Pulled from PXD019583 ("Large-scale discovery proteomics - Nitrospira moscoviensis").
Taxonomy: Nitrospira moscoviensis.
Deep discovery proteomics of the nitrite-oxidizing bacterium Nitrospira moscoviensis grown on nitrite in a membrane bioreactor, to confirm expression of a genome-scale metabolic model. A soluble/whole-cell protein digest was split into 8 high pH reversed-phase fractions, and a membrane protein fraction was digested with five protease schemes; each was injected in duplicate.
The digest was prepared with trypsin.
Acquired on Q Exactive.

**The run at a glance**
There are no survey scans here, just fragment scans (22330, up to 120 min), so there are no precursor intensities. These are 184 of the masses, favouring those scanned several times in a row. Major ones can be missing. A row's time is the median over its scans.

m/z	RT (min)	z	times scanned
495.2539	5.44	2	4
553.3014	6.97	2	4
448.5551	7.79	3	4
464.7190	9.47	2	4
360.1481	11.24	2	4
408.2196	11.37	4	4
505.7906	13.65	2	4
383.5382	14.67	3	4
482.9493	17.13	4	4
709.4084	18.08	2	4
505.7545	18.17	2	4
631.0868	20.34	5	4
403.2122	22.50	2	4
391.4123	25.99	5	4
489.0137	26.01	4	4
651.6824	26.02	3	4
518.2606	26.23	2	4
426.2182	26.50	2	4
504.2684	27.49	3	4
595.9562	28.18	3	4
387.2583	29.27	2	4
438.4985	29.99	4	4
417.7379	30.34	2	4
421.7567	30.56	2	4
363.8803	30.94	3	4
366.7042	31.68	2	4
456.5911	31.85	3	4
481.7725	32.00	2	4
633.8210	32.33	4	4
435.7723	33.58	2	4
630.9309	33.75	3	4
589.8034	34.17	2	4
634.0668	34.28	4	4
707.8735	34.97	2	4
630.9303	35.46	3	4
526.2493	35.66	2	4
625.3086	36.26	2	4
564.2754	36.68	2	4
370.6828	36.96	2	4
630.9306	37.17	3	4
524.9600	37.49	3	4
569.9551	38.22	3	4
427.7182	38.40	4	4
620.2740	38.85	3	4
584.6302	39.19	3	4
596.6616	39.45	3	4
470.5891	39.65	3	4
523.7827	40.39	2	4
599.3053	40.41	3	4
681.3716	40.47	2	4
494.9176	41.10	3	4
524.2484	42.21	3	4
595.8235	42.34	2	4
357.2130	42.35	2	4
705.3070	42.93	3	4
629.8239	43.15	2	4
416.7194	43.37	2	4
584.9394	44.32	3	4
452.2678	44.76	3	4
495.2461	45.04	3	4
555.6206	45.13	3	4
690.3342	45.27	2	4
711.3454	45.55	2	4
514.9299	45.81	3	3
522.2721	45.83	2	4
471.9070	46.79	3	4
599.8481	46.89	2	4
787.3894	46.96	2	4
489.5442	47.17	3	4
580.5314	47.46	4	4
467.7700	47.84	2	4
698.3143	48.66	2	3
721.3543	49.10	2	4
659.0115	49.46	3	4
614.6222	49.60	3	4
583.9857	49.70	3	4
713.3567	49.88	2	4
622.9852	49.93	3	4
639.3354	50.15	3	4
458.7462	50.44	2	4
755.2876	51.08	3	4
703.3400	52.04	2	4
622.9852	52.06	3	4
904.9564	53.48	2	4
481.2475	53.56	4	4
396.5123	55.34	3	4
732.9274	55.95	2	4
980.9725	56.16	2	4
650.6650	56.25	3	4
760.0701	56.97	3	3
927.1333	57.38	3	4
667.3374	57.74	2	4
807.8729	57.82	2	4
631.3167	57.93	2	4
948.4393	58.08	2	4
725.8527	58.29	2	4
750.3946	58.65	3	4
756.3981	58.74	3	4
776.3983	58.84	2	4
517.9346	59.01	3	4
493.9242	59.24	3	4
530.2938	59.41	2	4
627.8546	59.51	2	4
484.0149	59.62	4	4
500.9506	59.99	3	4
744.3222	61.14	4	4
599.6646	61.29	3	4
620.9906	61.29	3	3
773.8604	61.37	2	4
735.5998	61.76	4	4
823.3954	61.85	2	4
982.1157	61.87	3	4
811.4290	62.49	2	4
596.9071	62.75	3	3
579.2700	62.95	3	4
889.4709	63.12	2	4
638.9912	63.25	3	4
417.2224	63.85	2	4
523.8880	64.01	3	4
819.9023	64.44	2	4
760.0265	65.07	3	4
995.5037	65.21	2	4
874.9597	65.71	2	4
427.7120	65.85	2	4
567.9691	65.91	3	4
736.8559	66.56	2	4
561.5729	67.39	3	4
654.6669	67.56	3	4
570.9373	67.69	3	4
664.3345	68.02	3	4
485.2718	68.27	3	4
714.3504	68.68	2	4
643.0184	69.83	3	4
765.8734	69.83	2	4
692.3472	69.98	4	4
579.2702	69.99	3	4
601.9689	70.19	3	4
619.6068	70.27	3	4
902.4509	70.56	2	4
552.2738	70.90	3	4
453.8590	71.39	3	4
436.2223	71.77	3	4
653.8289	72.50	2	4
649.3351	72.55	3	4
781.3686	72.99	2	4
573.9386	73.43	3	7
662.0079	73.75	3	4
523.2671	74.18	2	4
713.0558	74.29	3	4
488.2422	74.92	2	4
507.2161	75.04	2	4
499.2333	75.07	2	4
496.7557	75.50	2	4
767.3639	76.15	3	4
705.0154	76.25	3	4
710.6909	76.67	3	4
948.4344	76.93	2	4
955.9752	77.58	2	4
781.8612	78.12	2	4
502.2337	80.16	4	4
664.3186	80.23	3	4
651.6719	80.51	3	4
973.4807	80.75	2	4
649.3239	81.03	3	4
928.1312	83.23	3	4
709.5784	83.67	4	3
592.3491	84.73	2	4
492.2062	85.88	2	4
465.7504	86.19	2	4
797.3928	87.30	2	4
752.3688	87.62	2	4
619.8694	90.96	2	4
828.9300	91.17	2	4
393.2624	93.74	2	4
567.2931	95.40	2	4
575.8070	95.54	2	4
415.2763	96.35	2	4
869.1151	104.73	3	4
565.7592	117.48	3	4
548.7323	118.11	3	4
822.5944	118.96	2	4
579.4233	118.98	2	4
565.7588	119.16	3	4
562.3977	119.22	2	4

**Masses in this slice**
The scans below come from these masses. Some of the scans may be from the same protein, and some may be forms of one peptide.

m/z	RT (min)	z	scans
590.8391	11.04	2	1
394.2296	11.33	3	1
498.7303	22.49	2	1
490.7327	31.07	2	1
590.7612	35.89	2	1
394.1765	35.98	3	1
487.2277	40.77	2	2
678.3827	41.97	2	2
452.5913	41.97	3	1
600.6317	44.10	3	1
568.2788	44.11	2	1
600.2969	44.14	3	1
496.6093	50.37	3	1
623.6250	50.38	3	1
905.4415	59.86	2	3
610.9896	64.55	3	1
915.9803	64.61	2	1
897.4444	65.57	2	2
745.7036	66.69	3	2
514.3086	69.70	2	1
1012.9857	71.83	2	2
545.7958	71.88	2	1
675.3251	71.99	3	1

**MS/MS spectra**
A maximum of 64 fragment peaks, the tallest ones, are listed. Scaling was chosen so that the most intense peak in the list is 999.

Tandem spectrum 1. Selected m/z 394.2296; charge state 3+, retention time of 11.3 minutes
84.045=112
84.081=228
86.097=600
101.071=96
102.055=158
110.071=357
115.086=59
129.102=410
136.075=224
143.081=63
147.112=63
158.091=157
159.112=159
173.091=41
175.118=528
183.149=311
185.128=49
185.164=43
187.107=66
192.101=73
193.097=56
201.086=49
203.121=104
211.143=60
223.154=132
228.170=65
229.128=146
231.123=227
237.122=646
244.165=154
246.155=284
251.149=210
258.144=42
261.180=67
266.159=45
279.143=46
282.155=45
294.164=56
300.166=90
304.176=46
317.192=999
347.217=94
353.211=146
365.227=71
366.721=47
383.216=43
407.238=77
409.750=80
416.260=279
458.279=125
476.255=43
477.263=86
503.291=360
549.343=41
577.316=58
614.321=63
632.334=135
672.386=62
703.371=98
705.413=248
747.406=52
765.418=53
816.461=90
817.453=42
Peptide call: VKHLAESVAAR
How sure: secure, 98%
Protein: DUF507 domain-containing protein (NITMOv2_1454, A0A0K2GA85)
Fragment assignments:
84.045=112 [imm(E-H2O)]
84.081=228 [imm(K-NH3)]
86.097=600 [imm(L/I)]
101.071=96 [n/a]
102.055=158 [imm(E)]
110.071=357 [imm(H)]
115.086=59 [internal AA-CO]
129.102=410 [n/a]
136.075=224 [n/a]
143.081=63 [internal AA]
147.112=63 [n/a]
158.091=157 [y1-NH3]
159.112=159 [internal SV-CO]
173.091=41 [internal AE-CO]
175.118=528 [y1]
183.149=311 [n/a]
185.128=49 [internal LA]
185.164=43 [n/a]
187.107=66 [internal SV]
192.101=73 [n/a]
193.097=56 [n/a]
201.086=49 [internal AE]
203.121=104 [n/a]
211.143=60 [b2-NH3]
223.154=132 [internal HL-CO]
228.170=65 [b2]
229.128=146 [y2-NH3]
231.123=227 [n/a]
237.122=646 [n/a]
244.165=154 [n/a]
246.155=284 [y2]
251.149=210 [internal HL]
258.144=42 [internal SVA]
261.180=67 [n/a]
266.159=45 [internal KH]
279.143=46 [n/a]
282.155=45 [n/a]
294.164=56 [n/a]
300.166=90 [y3-NH3]
304.176=46 [n/a]
317.192=999 [y3]
347.217=94 [b3-H2O]
353.211=146 [n/a]
365.227=71 [b3]
366.721=47 [n/a]
383.216=43 [b7++]
407.238=77 [n/a]
409.750=80 [n/a]
416.260=279 [y4]
458.279=125 [n/a]
476.255=43 [n/a]
477.263=86 [y9++]
503.291=360 [y5]
549.343=41 [b5]
577.316=58 [n/a]
614.321=63 [y6-H2O]
632.334=135 [y6]
672.386=62 [n/a]
703.371=98 [y7]
705.413=248 [n/a]
747.406=52 [b7-H2O]
765.418=53 [b7]
816.461=90 [y8]
817.453=42 [n/a]

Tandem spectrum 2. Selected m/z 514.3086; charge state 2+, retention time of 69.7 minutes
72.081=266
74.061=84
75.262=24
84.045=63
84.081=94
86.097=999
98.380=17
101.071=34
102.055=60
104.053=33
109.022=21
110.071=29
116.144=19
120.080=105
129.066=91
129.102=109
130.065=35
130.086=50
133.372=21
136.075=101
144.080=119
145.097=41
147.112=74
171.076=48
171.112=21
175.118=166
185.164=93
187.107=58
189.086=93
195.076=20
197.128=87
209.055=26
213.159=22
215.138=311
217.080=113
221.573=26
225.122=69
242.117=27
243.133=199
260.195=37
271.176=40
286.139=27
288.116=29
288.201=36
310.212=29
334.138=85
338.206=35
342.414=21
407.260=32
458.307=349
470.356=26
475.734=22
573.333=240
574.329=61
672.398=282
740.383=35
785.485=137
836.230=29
Peptide call: ELIVDGLLR
How sure: secure, 99%
Protein: VWFA domain-containing protein (NITMOv2_4068, A0A0K2GIM2)
Fragment assignments:
72.081=266 [imm(V)]
74.061=84 [n/a]
75.262=24 [n/a]
84.045=63 [imm(E-H2O)]
84.081=94 [n/a]
86.097=999 [imm(L/I)]
98.380=17 [n/a]
101.071=34 [n/a]
102.055=60 [a1]
104.053=33 [n/a]
109.022=21 [n/a]
110.071=29 [n/a]
116.144=19 [n/a]
120.080=105 [n/a]
129.066=91 [n/a]
129.102=109 [n/a]
130.065=35 [n/a]
130.086=50 [n/a]
133.372=21 [n/a]
136.075=101 [n/a]
144.080=119 [n/a]
145.097=41 [n/a]
147.112=74 [n/a]
171.076=48 [n/a]
171.112=21 [internal GL]
175.118=166 [y1]
185.164=93 [internal IV-CO]
187.107=58 [n/a]
189.086=93 [n/a]
195.076=20 [n/a]
197.128=87 [n/a]
209.055=26 [n/a]
213.159=22 [internal IV]
215.138=311 [a2]
217.080=113 [n/a]
221.573=26 [n/a]
225.122=69 [b2-H2O]
242.117=27 [n/a]
243.133=199 [b2]
260.195=37 [n/a]
271.176=40 [y2-NH3]
286.139=27 [internal DGL]
288.116=29 [n/a]
288.201=36 [y2]
310.212=29 [n/a]
334.138=85 [n/a]
338.206=35 [b3-H2O]
342.414=21 [n/a]
407.260=32 [n/a]
458.307=349 [y4]
470.356=26 [n/a]
475.734=22 [n/a]
573.333=240 [y5]
574.329=61 [n/a]
672.398=282 [y6]
740.383=35 [n/a]
785.485=137 [y7]
836.230=29 [n/a]

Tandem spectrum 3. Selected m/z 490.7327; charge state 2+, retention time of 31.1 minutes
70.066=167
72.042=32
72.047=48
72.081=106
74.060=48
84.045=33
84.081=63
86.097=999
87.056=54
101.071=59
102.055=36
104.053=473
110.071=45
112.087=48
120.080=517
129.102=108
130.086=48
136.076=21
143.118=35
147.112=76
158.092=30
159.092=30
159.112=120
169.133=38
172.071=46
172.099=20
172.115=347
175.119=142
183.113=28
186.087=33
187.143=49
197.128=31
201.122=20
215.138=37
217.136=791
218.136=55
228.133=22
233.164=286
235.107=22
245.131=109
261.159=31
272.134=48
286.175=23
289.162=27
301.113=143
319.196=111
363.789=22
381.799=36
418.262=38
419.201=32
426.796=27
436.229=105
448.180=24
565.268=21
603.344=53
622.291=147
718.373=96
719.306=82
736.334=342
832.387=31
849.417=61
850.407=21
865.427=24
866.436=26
Peptide call: MLNGEFNR
How sure: secure, 99%
Protein: S-transferase (yqjG, A0A0K2GH94)
Fragment assignments:
70.066=167 [n/a]
72.042=32 [n/a]
72.047=48 [n/a]
72.081=106 [n/a]
74.060=48 [n/a]
84.045=33 [imm(E-H2O)]
84.081=63 [n/a]
86.097=999 [imm(L/I)]
87.056=54 [imm(N)]
101.071=59 [n/a]
102.055=36 [imm(E)]
104.053=473 [imm(M)]
110.071=45 [n/a]
112.087=48 [imm(R-NH3)]
120.080=517 [imm(F)]
129.102=108 [n/a]
130.086=48 [n/a]
136.076=21 [n/a]
143.118=35 [n/a]
147.112=76 [n/a]
158.092=30 [y1-NH3]
159.092=30 [n/a]
159.112=120 [n/a]
169.133=38 [n/a]
172.071=46 [internal NG]
172.099=20 [n/a]
172.115=347 [n/a]
175.119=142 [y1]
183.113=28 [n/a]
186.087=33 [n/a]
187.143=49 [n/a]
197.128=31 [n/a]
201.122=20 [n/a]
215.138=37 [n/a]
217.136=791 [a2]
218.136=55 [n/a]
228.133=22 [internal LN]
233.164=286 [n/a]
235.107=22 [n/a]
245.131=109 [b2]
261.159=31 [n/a]
272.134=48 [y2-NH3]
286.175=23 [n/a]
289.162=27 [y2]
301.113=143 [internal NGE]
319.196=111 [n/a]
363.789=22 [n/a]
381.799=36 [n/a]
418.262=38 [n/a]
419.201=32 [y3-NH3]
426.796=27 [n/a]
436.229=105 [y3]
448.180=24 [internal NGEF]
565.268=21 [y4]
603.344=53 [n/a]
622.291=147 [y5]
718.373=96 [n/a]
719.306=82 [y6-NH3]
736.334=342 [y6]
832.387=31 [y7-NH3]
849.417=61 [y7]
850.407=21 [n/a]
865.427=24 [n/a]
866.436=26 [n/a]
Further peaks fit a co-eluting peptide: LFDGQVTAK, 2+, precursor 489.76. Ions: 147.112 y1 | 261.159 b2 | 319.196 y3 | 418.262 y4 | 603.344 y6 | 718.373 y7

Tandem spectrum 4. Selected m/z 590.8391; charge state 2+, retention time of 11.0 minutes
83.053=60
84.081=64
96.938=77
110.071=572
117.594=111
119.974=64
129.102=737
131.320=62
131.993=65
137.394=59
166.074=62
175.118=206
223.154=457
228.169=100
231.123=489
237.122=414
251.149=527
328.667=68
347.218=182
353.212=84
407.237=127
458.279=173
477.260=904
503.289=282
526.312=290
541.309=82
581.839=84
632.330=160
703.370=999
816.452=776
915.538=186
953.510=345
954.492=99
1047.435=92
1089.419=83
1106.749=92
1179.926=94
Same neutral mass as scan 1, at another charge and at about the same time. Shared peaks include that scan's b2, y1, y5, y6, y7, y8 and y9++.
Peptide call: VKHLAESVAAR
How sure: secure, 99%
Protein: DUF507 domain-containing protein (NITMOv2_1454, A0A0K2GA85)
Fragment assignments:
83.053=60 [n/a]
84.081=64 [imm(K-NH3)]
96.938=77 [n/a]
110.071=572 [imm(H)]
117.594=111 [n/a]
119.974=64 [n/a]
129.102=737 [n/a]
131.320=62 [n/a]
131.993=65 [n/a]
137.394=59 [n/a]
166.074=62 [n/a]
175.118=206 [y1]
223.154=457 [internal HL-CO]
228.169=100 [b2]
231.123=489 [n/a]
237.122=414 [n/a]
251.149=527 [internal HL]
328.667=68 [n/a]
347.218=182 [b3-H2O]
353.212=84 [n/a]
407.237=127 [n/a]
458.279=173 [n/a]
477.260=904 [y9++]
503.289=282 [y5]
526.312=290 [n/a]
541.309=82 [y10++]
581.839=84 [precursor-H2O++]
632.330=160 [y6]
703.370=999 [y7]
816.452=776 [y8]
915.538=186 [n/a]
953.510=345 [y9]
954.492=99 [n/a]
1047.435=92 [n/a]
1089.419=83 [n/a]
1106.749=92 [n/a]
1179.926=94 [n/a]

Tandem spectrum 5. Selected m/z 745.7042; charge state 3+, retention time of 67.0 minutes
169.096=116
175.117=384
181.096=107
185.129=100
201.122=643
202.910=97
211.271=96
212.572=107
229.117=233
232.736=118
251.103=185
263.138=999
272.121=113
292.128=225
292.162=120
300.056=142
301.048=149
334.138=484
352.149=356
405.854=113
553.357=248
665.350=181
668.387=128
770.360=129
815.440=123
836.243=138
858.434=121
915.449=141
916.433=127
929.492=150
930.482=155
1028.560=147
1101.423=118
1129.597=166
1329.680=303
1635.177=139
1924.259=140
Peptide call: DLYQTDGIAETVNFDHIKR
How sure: secure, 99%
Protein: S-transferase (yqjG, A0A0K2GH94)
Fragment assignments:
169.096=116 [n/a]
175.117=384 [y1]
181.096=107 [n/a]
185.129=100 [n/a]
201.122=643 [a2]
202.910=97 [n/a]
211.271=96 [n/a]
212.572=107 [n/a]
229.117=233 [b2]
232.736=118 [n/a]
251.103=185 [n/a]
263.138=999 [n/a]
272.121=113 [n/a]
292.128=225 [n/a]
292.162=120 [n/a]
300.056=142 [n/a]
301.048=149 [n/a]
334.138=484 [n/a]
352.149=356 [n/a]
405.854=113 [n/a]
553.357=248 [y4]
665.350=181 [y11++]
668.387=128 [y5]
770.360=129 [n/a]
815.440=123 [y6]
836.243=138 [n/a]
858.434=121 [y15++]
915.449=141 [n/a]
916.433=127 [n/a]
929.492=150 [y7]
930.482=155 [n/a]
1028.560=147 [y8]
1101.423=118 [n/a]
1129.597=166 [y9]
1329.680=303 [y11]
1635.177=139 [n/a]
1924.259=140 [n/a]

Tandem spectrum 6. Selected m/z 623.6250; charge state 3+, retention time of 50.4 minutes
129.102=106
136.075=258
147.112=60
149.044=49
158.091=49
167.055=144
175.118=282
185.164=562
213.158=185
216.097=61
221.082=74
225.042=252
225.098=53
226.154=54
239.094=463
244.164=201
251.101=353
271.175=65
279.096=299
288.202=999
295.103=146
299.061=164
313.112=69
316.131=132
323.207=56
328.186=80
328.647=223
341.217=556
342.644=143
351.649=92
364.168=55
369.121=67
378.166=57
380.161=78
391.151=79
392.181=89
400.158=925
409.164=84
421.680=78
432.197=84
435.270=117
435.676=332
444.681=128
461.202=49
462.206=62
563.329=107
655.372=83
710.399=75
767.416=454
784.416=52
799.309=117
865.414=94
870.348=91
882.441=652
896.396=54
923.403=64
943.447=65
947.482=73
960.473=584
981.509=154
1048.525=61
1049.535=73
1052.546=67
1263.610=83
Peptide call: EGPGHSHDAVN[+0.9840]GFQFLR
How sure: secure, 99%
Protein: S-transferase (yqjG, A0A0K2GH94)
Fragment assignments:
129.102=106 [n/a]
136.075=258 [n/a]
147.112=60 [n/a]
149.044=49 [n/a]
158.091=49 [y1-NH3]
167.055=144 [n/a]
175.118=282 [y1]
185.164=562 [n/a]
213.158=185 [n/a]
216.097=61 [n/a]
221.082=74 [n/a]
225.042=252 [n/a]
225.098=53 [internal HS]
226.154=54 [n/a]
239.094=463 [n/a]
244.164=201 [n/a]
251.101=353 [n/a]
271.175=65 [y2-NH3]
279.096=299 [n/a]
288.202=999 [y2]
295.103=146 [n/a]
299.061=164 [n/a]
313.112=69 [n/a]
316.131=132 [n/a]
323.207=56 [n/a]
328.186=80 [n/a]
328.647=223 [n/a]
341.217=556 [n/a]
342.644=143 [b7-H2O++]
351.649=92 [b7++]
364.168=55 [n/a]
369.121=67 [n/a]
378.166=57 [n/a]
380.161=78 [n/a]
391.151=79 [n/a]
392.181=89 [n/a]
400.158=925 [b8-H2O++]
409.164=84 [b8++]
421.680=78 [n/a]
432.197=84 [n/a]
435.270=117 [y3]
435.676=332 [b9-H2O++]
444.681=128 [b9++]
461.202=49 [n/a]
462.206=62 [n/a]
563.329=107 [y4]
655.372=83 [n/a]
710.399=75 [y5]
767.416=454 [y6]
784.416=52 [n/a]
799.309=117 [b8-H2O]
865.414=94 [y7-NH3]
870.348=91 [b9-H2O]
882.441=652 [y7]
896.396=54 [n/a]
923.403=64 [n/a]
943.447=65 [n/a]
947.482=73 [n/a]
960.473=584 [n/a]
981.509=154 [y8]
1048.525=61 [n/a]
1049.535=73 [n/a]
1052.546=67 [y9]
1263.610=83 [n/a]

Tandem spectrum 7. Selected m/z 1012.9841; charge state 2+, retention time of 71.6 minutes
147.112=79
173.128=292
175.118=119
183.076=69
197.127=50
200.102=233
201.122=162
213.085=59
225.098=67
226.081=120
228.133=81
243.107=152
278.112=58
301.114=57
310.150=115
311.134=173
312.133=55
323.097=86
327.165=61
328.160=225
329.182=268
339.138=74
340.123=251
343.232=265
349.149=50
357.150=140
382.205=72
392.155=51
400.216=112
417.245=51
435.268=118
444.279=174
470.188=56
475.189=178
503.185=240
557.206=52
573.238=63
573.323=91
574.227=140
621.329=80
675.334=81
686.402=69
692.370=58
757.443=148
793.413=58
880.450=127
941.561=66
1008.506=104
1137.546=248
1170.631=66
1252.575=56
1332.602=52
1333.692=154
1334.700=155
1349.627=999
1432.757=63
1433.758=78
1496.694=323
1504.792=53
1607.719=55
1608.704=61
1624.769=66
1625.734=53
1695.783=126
Peptide call: TVQAQFPDEQSTAGEFLR at M+1
How sure: secure, 99%
Protein: S-transferase (yqjG, A0A0K2GH94)
Fragment assignments:
147.112=79 [n/a]
173.128=292 [a2]
175.118=119 [y1]
183.076=69 [n/a]
197.127=50 [n/a]
200.102=233 [internal QA]
201.122=162 [b2]
213.085=59 [internal PD]
225.098=67 [n/a]
226.081=120 [n/a]
228.133=81 [internal VQ]
243.107=152 [n/a]
278.112=58 [n/a]
301.114=57 [n/a]
310.150=115 [n/a]
311.134=173 [n/a]
312.133=55 [n/a]
323.097=86 [n/a]
327.165=61 [n/a]
328.160=225 [internal QAQ]
329.182=268 [b3]
339.138=74 [n/a]
340.123=251 [n/a]
343.232=265 [n/a]
349.149=50 [n/a]
357.150=140 [n/a]
382.205=72 [b4-H2O]
392.155=51 [n/a]
400.216=112 [b4]
417.245=51 [n/a]
435.268=118 [y3]
444.279=174 [n/a]
470.188=56 [internal PDEQ]
475.189=178 [n/a]
503.185=240 [n/a]
557.206=52 [n/a]
573.238=63 [n/a]
573.323=91 [n/a]
574.227=140 [n/a]
621.329=80 [y5]
675.334=81 [n/a]
686.402=69 [n/a]
692.370=58 [y6]
757.443=148 [n/a]
793.413=58 [y7]
880.450=127 [y8]
941.561=66 [n/a]
1008.506=104 [y9]
1137.546=248 [y10]
1170.631=66 [n/a]
1252.575=56 [y11]
1332.602=52 [b12]
1333.692=154 [n/a]
1334.700=155 [n/a]
1349.627=999 [y12]
1432.757=63 [n/a]
1433.758=78 [n/a]
1496.694=323 [y13]
1504.792=53 [n/a]
1607.719=55 [y14-NH3]
1608.704=61 [n/a]
1624.769=66 [n/a]
1625.734=53 [n/a]
1695.783=126 [y15]

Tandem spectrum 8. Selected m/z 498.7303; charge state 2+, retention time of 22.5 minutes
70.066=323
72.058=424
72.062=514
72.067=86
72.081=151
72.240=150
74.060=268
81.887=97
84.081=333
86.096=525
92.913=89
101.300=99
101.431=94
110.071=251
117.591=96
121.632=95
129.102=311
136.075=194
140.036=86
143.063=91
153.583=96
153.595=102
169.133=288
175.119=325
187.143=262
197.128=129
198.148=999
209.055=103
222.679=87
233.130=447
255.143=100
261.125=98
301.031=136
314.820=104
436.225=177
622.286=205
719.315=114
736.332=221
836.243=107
Relative to scan 3, this peptide measures about 16.00 Da heavier. The peaks in common include scan 3's y1, y3, y5 and y6. Moved by the same mass: that scan's b2 to 261.125.
Peptide call: M[+15.9949]LNGEFNR
How sure: secure, 99%
Protein: S-transferase (yqjG, A0A0K2GH94)
Fragment assignments:
70.066=323 [n/a]
72.058=424 [n/a]
72.062=514 [n/a]
72.067=86 [n/a]
72.081=151 [n/a]
72.240=150 [n/a]
74.060=268 [n/a]
81.887=97 [n/a]
84.081=333 [n/a]
86.096=525 [imm(L/I)]
92.913=89 [n/a]
101.300=99 [n/a]
101.431=94 [n/a]
110.071=251 [n/a]
117.591=96 [n/a]
121.632=95 [n/a]
129.102=311 [n/a]
136.075=194 [n/a]
140.036=86 [n/a]
143.063=91 [n/a]
153.583=96 [n/a]
153.595=102 [n/a]
169.133=288 [n/a]
175.119=325 [y1]
187.143=262 [n/a]
197.128=129 [b2-CH4SO]
198.148=999 [n/a]
209.055=103 [n/a]
222.679=87 [n/a]
233.130=447 [a2]
255.143=100 [n/a]
261.125=98 [b2]
301.031=136 [n/a]
314.820=104 [n/a]
436.225=177 [y3]
622.286=205 [y5]
719.315=114 [y6-NH3]
736.332=221 [y6]
836.243=107 [n/a]

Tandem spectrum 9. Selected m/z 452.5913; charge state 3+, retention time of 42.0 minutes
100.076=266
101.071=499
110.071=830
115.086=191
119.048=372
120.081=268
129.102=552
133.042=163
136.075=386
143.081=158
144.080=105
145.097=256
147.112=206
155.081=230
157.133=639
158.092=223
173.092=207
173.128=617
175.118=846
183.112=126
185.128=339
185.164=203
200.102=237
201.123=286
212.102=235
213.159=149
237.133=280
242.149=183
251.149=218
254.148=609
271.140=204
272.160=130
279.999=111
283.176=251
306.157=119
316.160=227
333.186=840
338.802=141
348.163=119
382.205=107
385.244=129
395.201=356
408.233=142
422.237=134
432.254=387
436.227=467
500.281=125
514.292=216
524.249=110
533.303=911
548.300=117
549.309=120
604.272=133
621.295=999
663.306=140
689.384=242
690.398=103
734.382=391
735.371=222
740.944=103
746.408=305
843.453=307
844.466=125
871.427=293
Peptide call: ATVLQPGGVTVSAR
How sure: secure, 99%
Protein: Beta sliding clamp (dnaN, A0A0K2G663)
Fragment assignments:
100.076=266 [n/a]
101.071=499 [imm(Q)]
110.071=830 [n/a]
115.086=191 [n/a]
119.048=372 [n/a]
120.081=268 [n/a]
129.102=552 [n/a]
133.042=163 [n/a]
136.075=386 [n/a]
143.081=158 [n/a]
144.080=105 [n/a]
145.097=256 [a2]
147.112=206 [n/a]
155.081=230 [b2-H2O]
157.133=639 [n/a]
158.092=223 [y1-NH3]
173.092=207 [b2]
173.128=617 [n/a]
175.118=846 [y1]
183.112=126 [n/a]
185.128=339 [n/a]
185.164=203 [n/a]
200.102=237 [n/a]
201.123=286 [n/a]
212.102=235 [internal PGG]
213.159=149 [n/a]
237.133=280 [n/a]
242.149=183 [n/a]
251.149=218 [n/a]
254.148=609 [b3-H2O]
271.140=204 [n/a]
272.160=130 [b3]
279.999=111 [n/a]
283.176=251 [n/a]
306.157=119 [n/a]
316.160=227 [y3-NH3]
333.186=840 [y3]
338.802=141 [n/a]
348.163=119 [n/a]
382.205=107 [n/a]
385.244=129 [b4]
395.201=356 [n/a]
408.233=142 [n/a]
422.237=134 [y9++]
432.254=387 [y4]
436.227=467 [n/a]
500.281=125 [n/a]
514.292=216 [n/a]
524.249=110 [n/a]
533.303=911 [y5]
548.300=117 [n/a]
549.309=120 [n/a]
604.272=133 [n/a]
621.295=999 [n/a]
663.306=140 [n/a]
689.384=242 [y7]
690.398=103 [n/a]
734.382=391 [n/a]
735.371=222 [n/a]
740.944=103 [n/a]
746.408=305 [y8]
843.453=307 [y9]
844.466=125 [n/a]
871.427=293 [n/a]

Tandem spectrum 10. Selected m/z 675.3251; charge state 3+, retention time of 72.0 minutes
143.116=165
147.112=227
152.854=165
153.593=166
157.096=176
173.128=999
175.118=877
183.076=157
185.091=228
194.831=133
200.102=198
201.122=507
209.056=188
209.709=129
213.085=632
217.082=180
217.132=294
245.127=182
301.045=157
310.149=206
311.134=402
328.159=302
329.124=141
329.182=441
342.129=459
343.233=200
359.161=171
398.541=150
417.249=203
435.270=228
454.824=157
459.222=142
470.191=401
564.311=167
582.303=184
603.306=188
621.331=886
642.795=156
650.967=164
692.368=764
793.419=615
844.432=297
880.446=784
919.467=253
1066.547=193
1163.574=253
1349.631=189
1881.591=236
Peptide call: TVQAQFPDEQSTAGEFLR
How sure: secure, 99%
Protein: S-transferase (yqjG, A0A0K2GH94)
Fragment assignments:
143.116=165 [n/a]
147.112=227 [n/a]
152.854=165 [n/a]
153.593=166 [n/a]
157.096=176 [n/a]
173.128=999 [a2]
175.118=877 [y1]
183.076=157 [n/a]
185.091=228 [internal PD-CO]
194.831=133 [n/a]
200.102=198 [internal QA]
201.122=507 [b2]
209.056=188 [n/a]
209.709=129 [n/a]
213.085=632 [internal PD]
217.082=180 [n/a]
217.132=294 [internal FP-CO]
245.127=182 [internal FP]
301.045=157 [n/a]
310.149=206 [n/a]
311.134=402 [n/a]
328.159=302 [internal QAQ]
329.124=141 [n/a]
329.182=441 [b3]
342.129=459 [internal PDE]
343.233=200 [n/a]
359.161=171 [n/a]
398.541=150 [n/a]
417.249=203 [n/a]
435.270=228 [y3]
454.824=157 [n/a]
459.222=142 [n/a]
470.191=401 [n/a]
564.311=167 [y4]
582.303=184 [n/a]
603.306=188 [n/a]
621.331=886 [y5]
642.795=156 [n/a]
650.967=164 [n/a]
692.368=764 [y6]
793.419=615 [y7]
844.432=297 [n/a]
880.446=784 [y8]
919.467=253 [n/a]
1066.547=193 [n/a]
1163.574=253 [n/a]
1349.631=189 [y12]
1881.591=236 [n/a]

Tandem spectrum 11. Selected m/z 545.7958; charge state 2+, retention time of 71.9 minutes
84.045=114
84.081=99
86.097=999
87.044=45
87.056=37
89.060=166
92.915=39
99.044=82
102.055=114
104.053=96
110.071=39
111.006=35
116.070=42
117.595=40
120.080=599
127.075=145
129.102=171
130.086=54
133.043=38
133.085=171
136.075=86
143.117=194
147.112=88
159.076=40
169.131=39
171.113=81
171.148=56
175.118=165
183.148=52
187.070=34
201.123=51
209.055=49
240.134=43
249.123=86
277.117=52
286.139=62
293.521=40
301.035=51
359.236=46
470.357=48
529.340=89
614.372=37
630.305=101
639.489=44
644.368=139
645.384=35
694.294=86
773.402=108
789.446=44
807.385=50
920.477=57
Peptide call: GLFEDAVALR
How sure: secure, 99%
Protein: asparagine synthase (glutamine-hydrolyzing) (asnB, A0A0K2GGP6)
Fragment assignments:
84.045=114 [imm(E-H2O)]
84.081=99 [n/a]
86.097=999 [imm(L/I)]
87.044=45 [n/a]
87.056=37 [n/a]
89.060=166 [n/a]
92.915=39 [n/a]
99.044=82 [n/a]
102.055=114 [imm(E)]
104.053=96 [n/a]
110.071=39 [n/a]
111.006=35 [n/a]
116.070=42 [n/a]
117.595=40 [n/a]
120.080=599 [imm(F)]
127.075=145 [n/a]
129.102=171 [n/a]
130.086=54 [n/a]
133.043=38 [n/a]
133.085=171 [n/a]
136.075=86 [n/a]
143.117=194 [a2]
147.112=88 [n/a]
159.076=40 [internal DA-CO]
169.131=39 [n/a]
171.113=81 [b2]
171.148=56 [n/a]
175.118=165 [y1]
183.148=52 [n/a]
187.070=34 [internal DA]
201.123=51 [n/a]
209.055=49 [n/a]
240.134=43 [n/a]
249.123=86 [internal FE-CO]
277.117=52 [internal FE]
286.139=62 [internal DAV]
293.521=40 [n/a]
301.035=51 [n/a]
359.236=46 [y3]
470.357=48 [n/a]
529.340=89 [y5]
614.372=37 [n/a]
630.305=101 [n/a]
639.489=44 [n/a]
644.368=139 [y6]
645.384=35 [n/a]
694.294=86 [n/a]
773.402=108 [y7]
789.446=44 [n/a]
807.385=50 [n/a]
920.477=57 [y8]

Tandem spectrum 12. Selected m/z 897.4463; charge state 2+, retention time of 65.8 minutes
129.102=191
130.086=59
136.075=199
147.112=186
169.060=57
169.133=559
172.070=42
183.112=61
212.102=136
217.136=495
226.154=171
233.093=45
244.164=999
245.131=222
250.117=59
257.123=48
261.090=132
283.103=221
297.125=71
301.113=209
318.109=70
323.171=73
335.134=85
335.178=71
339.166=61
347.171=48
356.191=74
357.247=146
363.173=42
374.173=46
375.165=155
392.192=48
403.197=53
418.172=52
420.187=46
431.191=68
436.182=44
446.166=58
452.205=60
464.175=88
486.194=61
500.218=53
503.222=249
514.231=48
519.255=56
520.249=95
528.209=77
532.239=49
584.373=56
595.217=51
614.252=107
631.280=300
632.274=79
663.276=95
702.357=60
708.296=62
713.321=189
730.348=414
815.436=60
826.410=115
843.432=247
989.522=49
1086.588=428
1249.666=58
Peptide call: LMEGNYPNYQQVIPK
How sure: secure, 99%
Protein: Beta sliding clamp (dnaN, A0A0K2G663)
Fragment assignments:
129.102=191 [y1-H2O]
130.086=59 [y1-NH3]
136.075=199 [imm(Y)]
147.112=186 [y1]
169.060=57 [n/a]
169.133=559 [n/a]
172.070=42 [n/a]
183.112=61 [n/a]
212.102=136 [n/a]
217.136=495 [a2]
226.154=171 [y2-H2O]
233.093=45 [n/a]
244.164=999 [y2]
245.131=222 [b2]
250.117=59 [n/a]
257.123=48 [n/a]
261.090=132 [n/a]
283.103=221 [internal EGN-H2O]
297.125=71 [n/a]
301.113=209 [internal EGN]
318.109=70 [internal MEG]
323.171=73 [n/a]
335.134=85 [internal GNY]
335.178=71 [n/a]
339.166=61 [n/a]
347.171=48 [n/a]
356.191=74 [internal QQV]
357.247=146 [y3]
363.173=42 [n/a]
374.173=46 [b3]
375.165=155 [internal NYP]
392.192=48 [n/a]
403.197=53 [a4]
418.172=52 [n/a]
420.187=46 [internal YQQ]
431.191=68 [b4]
436.182=44 [n/a]
446.166=58 [n/a]
452.205=60 [n/a]
464.175=88 [internal EGNY]
486.194=61 [n/a]
500.218=53 [n/a]
503.222=249 [internal PNYQ]
514.231=48 [n/a]
519.255=56 [internal YQQV]
520.249=95 [n/a]
528.209=77 [b5-NH3]
532.239=49 [n/a]
584.373=56 [y5]
595.217=51 [n/a]
614.252=107 [n/a]
631.280=300 [internal PNYQQ]
632.274=79 [n/a]
663.276=95 [n/a]
702.357=60 [n/a]
708.296=62 [b6]
713.321=189 [n/a]
730.348=414 [internal PNYQQV]
815.436=60 [n/a]
826.410=115 [n/a]
843.432=247 [n/a]
989.522=49 [n/a]
1086.588=428 [y9]
1249.666=58 [n/a]

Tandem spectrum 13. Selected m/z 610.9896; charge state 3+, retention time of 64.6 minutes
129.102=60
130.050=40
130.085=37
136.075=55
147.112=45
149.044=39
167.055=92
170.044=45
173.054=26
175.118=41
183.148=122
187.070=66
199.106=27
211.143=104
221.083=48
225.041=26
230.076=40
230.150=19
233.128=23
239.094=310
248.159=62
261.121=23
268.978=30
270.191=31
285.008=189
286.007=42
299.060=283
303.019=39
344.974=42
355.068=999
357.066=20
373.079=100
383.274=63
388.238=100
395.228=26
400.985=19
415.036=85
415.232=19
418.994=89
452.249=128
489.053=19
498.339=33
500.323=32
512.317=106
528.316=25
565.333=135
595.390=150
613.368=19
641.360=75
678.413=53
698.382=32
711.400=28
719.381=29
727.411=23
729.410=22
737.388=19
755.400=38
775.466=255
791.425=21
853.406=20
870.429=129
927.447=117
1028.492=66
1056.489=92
Peptide call: RLLEEGGDGEPLIGFTK
How sure: secure, 99%
Protein: Beta sliding clamp (dnaN, A0A0K2G663)
Fragment assignments:
129.102=60 [y1-H2O]
130.050=40 [n/a]
130.085=37 [y1-NH3]
136.075=55 [n/a]
147.112=45 [y1]
149.044=39 [n/a]
167.055=92 [n/a]
170.044=45 [n/a]
173.054=26 [n/a]
175.118=41 [n/a]
183.148=122 [n/a]
187.070=66 [n/a]
199.106=27 [n/a]
211.143=104 [n/a]
221.083=48 [n/a]
225.041=26 [n/a]
230.076=40 [internal GGD]
230.150=19 [y2-H2O]
233.128=23 [n/a]
239.094=310 [n/a]
248.159=62 [y2]
261.121=23 [n/a]
268.978=30 [n/a]
270.191=31 [b2]
285.008=189 [n/a]
286.007=42 [n/a]
299.060=283 [n/a]
303.019=39 [n/a]
344.974=42 [n/a]
355.068=999 [n/a]
357.066=20 [n/a]
373.079=100 [n/a]
383.274=63 [b3]
388.238=100 [y7++]
395.228=26 [y3]
400.985=19 [n/a]
415.036=85 [n/a]
415.232=19 [n/a]
418.994=89 [n/a]
452.249=128 [y4]
489.053=19 [n/a]
498.339=33 [n/a]
500.323=32 [n/a]
512.317=106 [b4]
528.316=25 [internal PLIGF]
565.333=135 [y5]
595.390=150 [n/a]
613.368=19 [a5]
641.360=75 [b5]
678.413=53 [y6]
698.382=32 [b6]
711.400=28 [n/a]
719.381=29 [n/a]
727.411=23 [a7]
729.410=22 [n/a]
737.388=19 [b7-H2O]
755.400=38 [b7]
775.466=255 [y7]
791.425=21 [n/a]
853.406=20 [b8-NH3]
870.429=129 [b8]
927.447=117 [b9]
1028.492=66 [a10]
1056.489=92 [b10]

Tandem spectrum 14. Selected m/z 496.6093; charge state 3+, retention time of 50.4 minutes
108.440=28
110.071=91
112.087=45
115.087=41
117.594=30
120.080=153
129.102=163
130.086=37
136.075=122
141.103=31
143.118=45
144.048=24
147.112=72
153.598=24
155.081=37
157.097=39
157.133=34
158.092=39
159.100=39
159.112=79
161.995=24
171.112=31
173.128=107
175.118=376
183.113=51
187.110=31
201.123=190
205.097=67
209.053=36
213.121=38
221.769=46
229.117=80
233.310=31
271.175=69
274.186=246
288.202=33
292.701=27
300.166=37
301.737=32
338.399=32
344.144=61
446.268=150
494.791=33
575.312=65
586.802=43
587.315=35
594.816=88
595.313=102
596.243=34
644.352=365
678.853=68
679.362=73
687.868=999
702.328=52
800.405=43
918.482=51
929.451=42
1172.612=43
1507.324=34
Peptide call: ISVNRTELESALR
How sure: secure, 99%
Protein: Beta sliding clamp (dnaN, A0A0K2G663)
Fragment assignments:
108.440=28 [n/a]
110.071=91 [n/a]
112.087=45 [imm(R-NH3)]
115.087=41 [n/a]
117.594=30 [n/a]
120.080=153 [n/a]
129.102=163 [n/a]
130.086=37 [n/a]
136.075=122 [n/a]
141.103=31 [n/a]
143.118=45 [n/a]
144.048=24 [n/a]
147.112=72 [n/a]
153.598=24 [n/a]
155.081=37 [n/a]
157.097=39 [n/a]
157.133=34 [n/a]
158.092=39 [y1-NH3]
159.100=39 [n/a]
159.112=79 [n/a]
161.995=24 [n/a]
171.112=31 [n/a]
173.128=107 [a2]
175.118=376 [y1]
183.113=51 [b2-H2O]
187.110=31 [n/a]
201.123=190 [b2]
205.097=67 [n/a]
209.053=36 [n/a]
213.121=38 [n/a]
221.769=46 [n/a]
229.117=80 [n/a]
233.310=31 [n/a]
271.175=69 [y2-NH3]
274.186=246 [n/a]
288.202=33 [y2]
292.701=27 [n/a]
300.166=37 [n/a]
301.737=32 [n/a]
338.399=32 [n/a]
344.144=61 [n/a]
446.268=150 [y4]
494.791=33 [n/a]
575.312=65 [y5]
586.802=43 [n/a]
587.315=35 [n/a]
594.816=88 [y10++]
595.313=102 [y10++ isotope]
596.243=34 [n/a]
644.352=365 [y11++]
678.853=68 [n/a]
679.362=73 [n/a]
687.868=999 [y12++]
702.328=52 [n/a]
800.405=43 [y7-NH3]
918.482=51 [y8]
929.451=42 [n/a]
1172.612=43 [n/a]
1507.324=34 [n/a]

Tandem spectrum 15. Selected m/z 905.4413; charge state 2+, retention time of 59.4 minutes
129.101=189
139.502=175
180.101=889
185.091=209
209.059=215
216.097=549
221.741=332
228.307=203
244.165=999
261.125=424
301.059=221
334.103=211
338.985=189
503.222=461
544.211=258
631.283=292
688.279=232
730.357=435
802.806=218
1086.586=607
Relative to scan 12, the neutral mass is about 15.99 Da heavier. The peaks in common include scan 12's y2 and y9. Moved by the same mass: scan 12's b2 to 261.125.
Peptide call: LM[+15.9949]EGNYPNYQQVIPK
How sure: uncertain, 60%
Protein: Beta sliding clamp (dnaN, A0A0K2G663), if the peptide is right
Fragment assignments:
129.101=189 [y1-H2O]
139.502=175 [n/a]
180.101=889 [n/a]
185.091=209 [n/a]
209.059=215 [n/a]
216.097=549 [n/a]
221.741=332 [n/a]
228.307=203 [n/a]
244.165=999 [y2]
261.125=424 [b2]
301.059=221 [n/a]
334.103=211 [n/a]
338.985=189 [n/a]
503.222=461 [internal PNYQ]
544.211=258 [b5-NH3]
631.283=292 [internal PNYQQ]
688.279=232 [n/a]
730.357=435 [n/a]
802.806=218 [n/a]
1086.586=607 [y9]

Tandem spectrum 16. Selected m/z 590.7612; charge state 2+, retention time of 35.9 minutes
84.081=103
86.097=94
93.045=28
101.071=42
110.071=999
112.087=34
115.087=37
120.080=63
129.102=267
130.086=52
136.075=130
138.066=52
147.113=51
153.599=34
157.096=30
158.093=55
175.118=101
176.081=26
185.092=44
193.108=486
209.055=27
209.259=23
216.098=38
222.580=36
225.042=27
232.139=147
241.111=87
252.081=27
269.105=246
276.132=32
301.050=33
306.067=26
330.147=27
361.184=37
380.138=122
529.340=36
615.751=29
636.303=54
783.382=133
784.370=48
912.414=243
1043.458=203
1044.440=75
Peptide call: HMEFFQEGR
How sure: secure, 99%
Protein: Spore protein YkvP/CgeB glycosyl transferase-like domain-containing protein (NITMOv2_3504, A0A0K2GG22)
Fragment assignments:
84.081=103 [n/a]
86.097=94 [n/a]
93.045=28 [n/a]
101.071=42 [imm(Q)]
110.071=999 [imm(H)]
112.087=34 [imm(R-NH3)]
115.087=37 [n/a]
120.080=63 [imm(F)]
129.102=267 [n/a]
130.086=52 [n/a]
136.075=130 [n/a]
138.066=52 [n/a]
147.113=51 [n/a]
153.599=34 [n/a]
157.096=30 [n/a]
158.093=55 [y1-NH3]
175.118=101 [y1]
176.081=26 [n/a]
185.092=44 [n/a]
193.108=486 [n/a]
209.055=27 [n/a]
209.259=23 [n/a]
216.098=38 [n/a]
222.580=36 [n/a]
225.042=27 [n/a]
232.139=147 [y2]
241.111=87 [a2]
252.081=27 [n/a]
269.105=246 [b2]
276.132=32 [internal FQ]
301.050=33 [n/a]
306.067=26 [n/a]
330.147=27 [n/a]
361.184=37 [y3]
380.138=122 [b3-H2O]
529.340=36 [n/a]
615.751=29 [n/a]
636.303=54 [y5]
783.382=133 [y6]
784.370=48 [n/a]
912.414=243 [y7]
1043.458=203 [y8]
1044.440=75 [n/a]

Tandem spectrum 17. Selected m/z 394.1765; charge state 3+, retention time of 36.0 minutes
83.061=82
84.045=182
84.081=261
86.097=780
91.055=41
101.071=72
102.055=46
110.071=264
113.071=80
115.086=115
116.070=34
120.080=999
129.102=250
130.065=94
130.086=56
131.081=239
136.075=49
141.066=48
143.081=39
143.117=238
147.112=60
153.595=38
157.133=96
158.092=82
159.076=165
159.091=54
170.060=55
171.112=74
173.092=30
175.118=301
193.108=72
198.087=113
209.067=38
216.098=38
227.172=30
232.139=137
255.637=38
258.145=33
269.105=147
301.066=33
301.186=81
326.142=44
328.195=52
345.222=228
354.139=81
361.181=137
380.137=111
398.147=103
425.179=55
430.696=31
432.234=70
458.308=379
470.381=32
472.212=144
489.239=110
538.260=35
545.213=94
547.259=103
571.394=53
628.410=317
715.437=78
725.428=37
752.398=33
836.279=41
Same neutral mass as scan 16, at another charge and at about the same time. Recurring here: that scan's b2, y1, y2 and y3.
Peptide call: HMEFFQEGR
How sure: secure, 99%
Protein: Spore protein YkvP/CgeB glycosyl transferase-like domain-containing protein (NITMOv2_3504, A0A0K2GG22)
Fragment assignments:
83.061=82 [n/a]
84.045=182 [imm(E-H2O)]
84.081=261 [n/a]
86.097=780 [n/a]
91.055=41 [n/a]
101.071=72 [imm(Q)]
102.055=46 [imm(E)]
110.071=264 [imm(H)]
113.071=80 [n/a]
115.086=115 [n/a]
116.070=34 [n/a]
120.080=999 [imm(F)]
129.102=250 [n/a]
130.065=94 [n/a]
130.086=56 [n/a]
131.081=239 [n/a]
136.075=49 [n/a]
141.066=48 [n/a]
143.081=39 [n/a]
143.117=238 [n/a]
147.112=60 [n/a]
153.595=38 [n/a]
157.133=96 [n/a]
158.092=82 [y1-NH3]
159.076=165 [n/a]
159.091=54 [n/a]
170.060=55 [n/a]
171.112=74 [n/a]
173.092=30 [n/a]
175.118=301 [y1]
193.108=72 [n/a]
198.087=113 [n/a]
209.067=38 [n/a]
216.098=38 [n/a]
227.172=30 [n/a]
232.139=137 [y2]
255.637=38 [n/a]
258.145=33 [n/a]
269.105=147 [b2]
301.066=33 [n/a]
301.186=81 [n/a]
326.142=44 [n/a]
328.195=52 [n/a]
345.222=228 [n/a]
354.139=81 [n/a]
361.181=137 [y3]
380.137=111 [b3-H2O]
398.147=103 [b3]
425.179=55 [n/a]
430.696=31 [n/a]
432.234=70 [n/a]
458.308=379 [n/a]
470.381=32 [n/a]
472.212=144 [y4-NH3]
489.239=110 [y4]
538.260=35 [n/a]
545.213=94 [b4]
547.259=103 [n/a]
571.394=53 [n/a]
628.410=317 [n/a]
715.437=78 [n/a]
725.428=37 [n/a]
752.398=33 [n/a]
836.279=41 [n/a]

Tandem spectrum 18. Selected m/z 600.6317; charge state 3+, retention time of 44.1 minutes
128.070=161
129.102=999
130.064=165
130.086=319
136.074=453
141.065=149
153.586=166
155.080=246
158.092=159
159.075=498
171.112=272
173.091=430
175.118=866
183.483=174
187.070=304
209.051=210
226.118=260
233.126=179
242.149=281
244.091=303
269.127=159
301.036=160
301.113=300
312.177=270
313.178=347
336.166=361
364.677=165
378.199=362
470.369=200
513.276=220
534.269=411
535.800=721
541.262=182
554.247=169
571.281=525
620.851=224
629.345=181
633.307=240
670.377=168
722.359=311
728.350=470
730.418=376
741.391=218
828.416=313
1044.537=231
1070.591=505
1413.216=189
Peptide call: RLGEDLGSATAGHMIDR at M+1
How sure: probable, 90%
Protein: VWFA domain-containing protein (NITMOv2_4068, A0A0K2GIM2)
Fragment assignments:
128.070=161 [n/a]
129.102=999 [n/a]
130.064=165 [n/a]
130.086=319 [n/a]
136.074=453 [n/a]
141.065=149 [n/a]
153.586=166 [n/a]
155.080=246 [n/a]
158.092=159 [y1-NH3]
159.075=498 [n/a]
171.112=272 [n/a]
173.091=430 [n/a]
175.118=866 [y1]
183.483=174 [n/a]
187.070=304 [n/a]
209.051=210 [n/a]
226.118=260 [n/a]
233.126=179 [n/a]
242.149=281 [n/a]
244.091=303 [n/a]
269.127=159 [n/a]
301.036=160 [n/a]
301.113=300 [n/a]
312.177=270 [n/a]
313.178=347 [n/a]
336.166=361 [y5++]
364.677=165 [y6++]
378.199=362 [n/a]
470.369=200 [n/a]
513.276=220 [n/a]
534.269=411 [y4]
535.800=721 [n/a]
541.262=182 [n/a]
554.247=169 [b5-NH3]
571.281=525 [b5]
620.851=224 [n/a]
629.345=181 [n/a]
633.307=240 [b13++]
670.377=168 [n/a]
722.359=311 [n/a]
728.350=470 [y6]
730.418=376 [n/a]
741.391=218 [b7]
828.416=313 [b8]
1044.537=231 [n/a]
1070.591=505 [n/a]
1413.216=189 [n/a]

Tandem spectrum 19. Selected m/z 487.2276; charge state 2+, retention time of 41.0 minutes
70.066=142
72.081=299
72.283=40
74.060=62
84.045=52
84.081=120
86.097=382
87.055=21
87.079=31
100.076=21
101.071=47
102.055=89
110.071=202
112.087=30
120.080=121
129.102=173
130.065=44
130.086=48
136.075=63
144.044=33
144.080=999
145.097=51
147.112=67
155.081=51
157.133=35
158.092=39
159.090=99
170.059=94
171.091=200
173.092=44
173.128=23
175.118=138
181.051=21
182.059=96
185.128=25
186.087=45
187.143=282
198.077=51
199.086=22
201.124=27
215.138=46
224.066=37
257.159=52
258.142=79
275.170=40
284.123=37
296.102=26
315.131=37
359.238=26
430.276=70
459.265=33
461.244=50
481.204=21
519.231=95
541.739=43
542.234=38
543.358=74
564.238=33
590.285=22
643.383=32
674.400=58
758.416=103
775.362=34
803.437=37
Peptide call: no reliable match

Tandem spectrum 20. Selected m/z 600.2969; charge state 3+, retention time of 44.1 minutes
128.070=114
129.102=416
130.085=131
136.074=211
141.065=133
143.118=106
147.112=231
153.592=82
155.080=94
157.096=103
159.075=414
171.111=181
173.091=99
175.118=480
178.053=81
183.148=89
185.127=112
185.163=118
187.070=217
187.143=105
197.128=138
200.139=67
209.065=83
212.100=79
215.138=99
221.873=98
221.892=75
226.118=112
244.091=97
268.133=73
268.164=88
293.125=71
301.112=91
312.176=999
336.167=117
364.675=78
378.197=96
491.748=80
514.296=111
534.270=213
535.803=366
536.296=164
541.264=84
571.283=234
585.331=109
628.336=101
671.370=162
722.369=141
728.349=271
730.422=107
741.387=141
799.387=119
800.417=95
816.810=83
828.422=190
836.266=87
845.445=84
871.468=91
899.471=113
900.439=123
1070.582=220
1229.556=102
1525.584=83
Peptide call: RLGEDLGSATAGHMIDR
How sure: secure, 99%
Protein: VWFA domain-containing protein (NITMOv2_4068, A0A0K2GIM2)
Fragment assignments:
128.070=114 [n/a]
129.102=416 [n/a]
130.085=131 [n/a]
136.074=211 [n/a]
141.065=133 [n/a]
143.118=106 [n/a]
147.112=231 [n/a]
153.592=82 [n/a]
155.080=94 [n/a]
157.096=103 [n/a]
159.075=414 [n/a]
171.111=181 [n/a]
173.091=99 [n/a]
175.118=480 [y1]
178.053=81 [n/a]
183.148=89 [n/a]
185.127=112 [n/a]
185.163=118 [n/a]
187.070=217 [n/a]
187.143=105 [n/a]
197.128=138 [n/a]
200.139=67 [n/a]
209.065=83 [n/a]
212.100=79 [n/a]
215.138=99 [n/a]
221.873=98 [n/a]
221.892=75 [n/a]
226.118=112 [n/a]
244.091=97 [n/a]
268.133=73 [n/a]
268.164=88 [n/a]
293.125=71 [n/a]
301.112=91 [n/a]
312.176=999 [n/a]
336.167=117 [y5++]
364.675=78 [y6++]
378.197=96 [n/a]
491.748=80 [b10-H2O++]
514.296=111 [n/a]
534.270=213 [y4]
535.803=366 [n/a]
536.296=164 [n/a]
541.264=84 [n/a]
571.283=234 [b5]
585.331=109 [n/a]
628.336=101 [n/a]
671.370=162 [n/a]
722.369=141 [n/a]
728.349=271 [y6]
730.422=107 [n/a]
741.387=141 [b7]
799.387=119 [y7]
800.417=95 [n/a]
816.810=83 [n/a]
828.422=190 [b8]
836.266=87 [n/a]
845.445=84 [n/a]
871.468=91 [a9]
899.471=113 [b9]
900.439=123 [y8]
1070.582=220 [n/a]
1229.556=102 [n/a]
1525.584=83 [n/a]

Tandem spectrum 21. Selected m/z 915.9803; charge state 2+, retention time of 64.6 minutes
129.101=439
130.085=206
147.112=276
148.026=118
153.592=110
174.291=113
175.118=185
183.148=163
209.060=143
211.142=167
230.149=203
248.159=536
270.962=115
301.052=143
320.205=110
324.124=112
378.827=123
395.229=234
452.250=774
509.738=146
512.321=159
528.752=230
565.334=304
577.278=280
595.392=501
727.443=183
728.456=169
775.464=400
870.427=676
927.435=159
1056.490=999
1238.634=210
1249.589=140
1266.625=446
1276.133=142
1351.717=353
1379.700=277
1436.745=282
The same neutral mass as scan 13, at another charge and at about the same time. Shared peaks include that scan's b9, b10, y1, y2, y3, y4, y5 and y7.
Peptide call: RLLEEGGDGEPLIGFTK
How sure: secure, 99%
Protein: Beta sliding clamp (dnaN, A0A0K2G663)
Fragment assignments:
129.101=439 [y1-H2O]
130.085=206 [y1-NH3]
147.112=276 [y1]
148.026=118 [n/a]
153.592=110 [n/a]
174.291=113 [n/a]
175.118=185 [n/a]
183.148=163 [internal PL-CO]
209.060=143 [n/a]
211.142=167 [internal PL]
230.149=203 [y2-H2O]
248.159=536 [y2]
270.962=115 [n/a]
301.052=143 [n/a]
320.205=110 [n/a]
324.124=112 [n/a]
378.827=123 [n/a]
395.229=234 [y3]
452.250=774 [y4]
509.738=146 [n/a]
512.321=159 [b4]
528.752=230 [b10++]
565.334=304 [y5]
577.278=280 [b11++]
595.392=501 [n/a]
727.443=183 [n/a]
728.456=169 [n/a]
775.464=400 [y7]
870.427=676 [b8]
927.435=159 [b9]
1056.490=999 [b10]
1238.634=210 [a12]
1249.589=140 [b12-NH3]
1266.625=446 [b12]
1276.133=142 [n/a]
1351.717=353 [a13]
1379.700=277 [b13]
1436.745=282 [b14]

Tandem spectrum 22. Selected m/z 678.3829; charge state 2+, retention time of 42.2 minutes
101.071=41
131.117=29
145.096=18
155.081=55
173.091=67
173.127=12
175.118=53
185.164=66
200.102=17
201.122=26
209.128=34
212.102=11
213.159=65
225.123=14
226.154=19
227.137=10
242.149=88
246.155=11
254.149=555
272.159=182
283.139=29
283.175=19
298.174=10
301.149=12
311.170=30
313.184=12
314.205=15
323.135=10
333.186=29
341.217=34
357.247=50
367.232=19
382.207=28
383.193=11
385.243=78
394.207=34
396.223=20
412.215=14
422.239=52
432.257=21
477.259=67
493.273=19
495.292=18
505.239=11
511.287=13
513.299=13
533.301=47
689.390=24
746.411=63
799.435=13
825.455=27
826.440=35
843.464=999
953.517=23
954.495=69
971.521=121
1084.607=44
Same neutral mass as scan 9, at another charge and at about the same time. Recurring here: that scan's y1, y3, y4, y5, y7, y8, y9 and y9++.
Peptide call: ATVLQPGGVTVSAR
How sure: secure, 99%
Protein: Beta sliding clamp (dnaN, A0A0K2G663)
Fragment assignments:
101.071=41 [imm(Q)]
131.117=29 [n/a]
145.096=18 [a2]
155.081=55 [b2-H2O]
173.091=67 [b2]
173.127=12 [internal TV-CO]
175.118=53 [y1]
185.164=66 [internal VL-CO]
200.102=17 [n/a]
201.122=26 [internal TV]
209.128=34 [n/a]
212.102=11 [internal PGG]
213.159=65 [internal VL]
225.123=14 [n/a]
226.154=19 [n/a]
227.137=10 [n/a]
242.149=88 [internal LQ]
246.155=11 [y2]
254.149=555 [b3-H2O]
272.159=182 [b3]
283.139=29 [internal QPG]
283.175=19 [n/a]
298.174=10 [n/a]
301.149=12 [n/a]
311.170=30 [internal PGGV]
313.184=12 [n/a]
314.205=15 [internal TVL]
323.135=10 [n/a]
333.186=29 [y3]
341.217=34 [internal VLQ]
357.247=50 [a4]
367.232=19 [b4-H2O]
382.207=28 [n/a]
383.193=11 [n/a]
385.243=78 [b4]
394.207=34 [n/a]
396.223=20 [internal LQPG]
412.215=14 [internal PGGVT]
422.239=52 [y9++]
432.257=21 [y4]
477.259=67 [y10-H2O++]
493.273=19 [n/a]
495.292=18 [b5-H2O]
505.239=11 [n/a]
511.287=13 [internal PGGVTV]
513.299=13 [b5]
533.301=47 [y5]
689.390=24 [y7]
746.411=63 [y8]
799.435=13 [n/a]
825.455=27 [y9-H2O]
826.440=35 [y9-NH3]
843.464=999 [y9]
953.517=23 [y10-H2O]
954.495=69 [y10-NH3]
971.521=121 [y10]
1084.607=44 [y11]

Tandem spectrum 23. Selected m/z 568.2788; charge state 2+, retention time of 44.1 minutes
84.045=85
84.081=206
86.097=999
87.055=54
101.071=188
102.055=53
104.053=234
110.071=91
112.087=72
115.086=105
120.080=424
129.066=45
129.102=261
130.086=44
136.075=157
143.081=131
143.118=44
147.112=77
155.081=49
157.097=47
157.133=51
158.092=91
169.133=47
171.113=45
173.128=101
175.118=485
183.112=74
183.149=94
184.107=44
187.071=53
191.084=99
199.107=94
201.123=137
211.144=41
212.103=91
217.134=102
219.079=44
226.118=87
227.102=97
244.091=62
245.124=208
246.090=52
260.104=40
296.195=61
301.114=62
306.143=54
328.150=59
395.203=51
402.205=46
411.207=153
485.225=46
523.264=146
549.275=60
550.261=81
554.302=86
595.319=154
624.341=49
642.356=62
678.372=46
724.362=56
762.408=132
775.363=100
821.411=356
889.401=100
Peptide call: GAMNPEFITR
How sure: probable, 90%
Protein: VWFA domain-containing protein (NITMOv2_4068, A0A0K2GIM2)
Fragment assignments:
84.045=85 [imm(E-H2O)]
84.081=206 [n/a]
86.097=999 [imm(L/I)]
87.055=54 [imm(N)]
101.071=188 [a2]
102.055=53 [imm(E)]
104.053=234 [imm(M)]
110.071=91 [n/a]
112.087=72 [imm(R-NH3)]
115.086=105 [n/a]
120.080=424 [imm(F)]
129.066=45 [b2]
129.102=261 [n/a]
130.086=44 [n/a]
136.075=157 [n/a]
143.081=131 [n/a]
143.118=44 [n/a]
147.112=77 [n/a]
155.081=49 [n/a]
157.097=47 [n/a]
157.133=51 [n/a]
158.092=91 [y1-NH3]
169.133=47 [n/a]
171.113=45 [n/a]
173.128=101 [n/a]
175.118=485 [y1]
183.112=74 [n/a]
183.149=94 [n/a]
184.107=44 [n/a]
187.071=53 [n/a]
191.084=99 [n/a]
199.107=94 [n/a]
201.123=137 [n/a]
211.144=41 [n/a]
212.103=91 [n/a]
217.134=102 [n/a]
219.079=44 [n/a]
226.118=87 [n/a]
227.102=97 [n/a]
244.091=62 [n/a]
245.124=208 [n/a]
246.090=52 [n/a]
260.104=40 [b3]
296.195=61 [n/a]
301.114=62 [n/a]
306.143=54 [n/a]
328.150=59 [n/a]
395.203=51 [n/a]
402.205=46 [n/a]
411.207=153 [n/a]
485.225=46 [n/a]
523.264=146 [n/a]
549.275=60 [n/a]
550.261=81 [n/a]
554.302=86 [n/a]
595.319=154 [n/a]
624.341=49 [n/a]
642.356=62 [n/a]
678.372=46 [n/a]
724.362=56 [n/a]
762.408=132 [y6]
775.363=100 [n/a]
821.411=356 [n/a]
889.401=100 [n/a]
Further peaks fit a co-eluting peptide: LSLPETVYGR, 2+, precursor 567.81. Ions: 201.123 b2 | 395.203 y3 | 595.319 y5 | 724.362 y6 | 821.411 y7

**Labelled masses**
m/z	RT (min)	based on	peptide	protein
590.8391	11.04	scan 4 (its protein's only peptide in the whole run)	VKHLAESVAAR	DUF507 domain-containing protein (A0A0K2GA85) (rests on one peptide)
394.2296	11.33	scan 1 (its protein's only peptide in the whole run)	VKHLAESVAAR	DUF507 domain-containing protein (A0A0K2GA85) (rests on one peptide)
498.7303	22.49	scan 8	M[+15.9949]LNGEFNR	yqjG
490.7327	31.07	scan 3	MLNGEFNR	yqjG
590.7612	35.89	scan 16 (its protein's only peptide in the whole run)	HMEFFQEGR	Spore protein YkvP/CgeB glycosyl transferase-like domain-containing protein (A0A0K2GG22) (rests on one peptide)
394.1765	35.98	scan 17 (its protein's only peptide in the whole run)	HMEFFQEGR	Spore protein YkvP/CgeB glycosyl transferase-like domain-containing protein (A0A0K2GG22) (rests on one peptide)
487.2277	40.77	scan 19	unknown	-
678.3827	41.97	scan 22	ATVLQPGGVTVSAR	dnaN
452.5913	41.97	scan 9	ATVLQPGGVTVSAR	dnaN
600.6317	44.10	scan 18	RLGEDLGSATAGHMIDR at M+1	VWFA domain-containing protein (A0A0K2GIM2)
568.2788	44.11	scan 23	GAMNPEFITR	VWFA domain-containing protein (A0A0K2GIM2)
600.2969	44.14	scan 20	RLGEDLGSATAGHMIDR	VWFA domain-containing protein (A0A0K2GIM2)
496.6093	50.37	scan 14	ISVNRTELESALR	dnaN
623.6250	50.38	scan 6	EGPGHSHDAVN[+0.9840]GFQFLR	yqjG
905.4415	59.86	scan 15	LM[+15.9949]EGNYPNYQQVIPK (uncertain)	dnaN, if the peptide is right
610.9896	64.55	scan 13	RLLEEGGDGEPLIGFTK	dnaN
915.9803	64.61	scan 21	RLLEEGGDGEPLIGFTK	dnaN
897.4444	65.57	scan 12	LMEGNYPNYQQVIPK	dnaN
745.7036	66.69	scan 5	DLYQTDGIAETVNFDHIKR	yqjG
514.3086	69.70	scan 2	ELIVDGLLR	VWFA domain-containing protein (A0A0K2GIM2)
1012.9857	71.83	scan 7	TVQAQFPDEQSTAGEFLR at M+1	yqjG
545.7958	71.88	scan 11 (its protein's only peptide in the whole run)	GLFEDAVALR	asnB (rests on one peptide)
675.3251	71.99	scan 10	TVQAQFPDEQSTAGEFLR	yqjG

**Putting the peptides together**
- Scans 2, 18, 20 and 23: 3 peptides of VWFA domain-containing protein (NITMOv2_4068, A0A0K2GIM2). These scans cover residues 13-29, 522-530 and 626-635 of its 1006 residues.
- Scans 3, 5, 6, 7, 8 and 10: 4 peptides of S-transferase (yqjG, A0A0K2GH94). These scans cover residues 2-19, 88-104, 142-149 and 263-281 of its 314 residues.
- Scans 9, 12, 13, 14, 21 and 22: 4 peptides of Beta sliding clamp (dnaN, A0A0K2G663). These scans cover residues 59-72, 213-229, 245-259 and 265-277 of its 375 residues. Scan 15 may belong here too.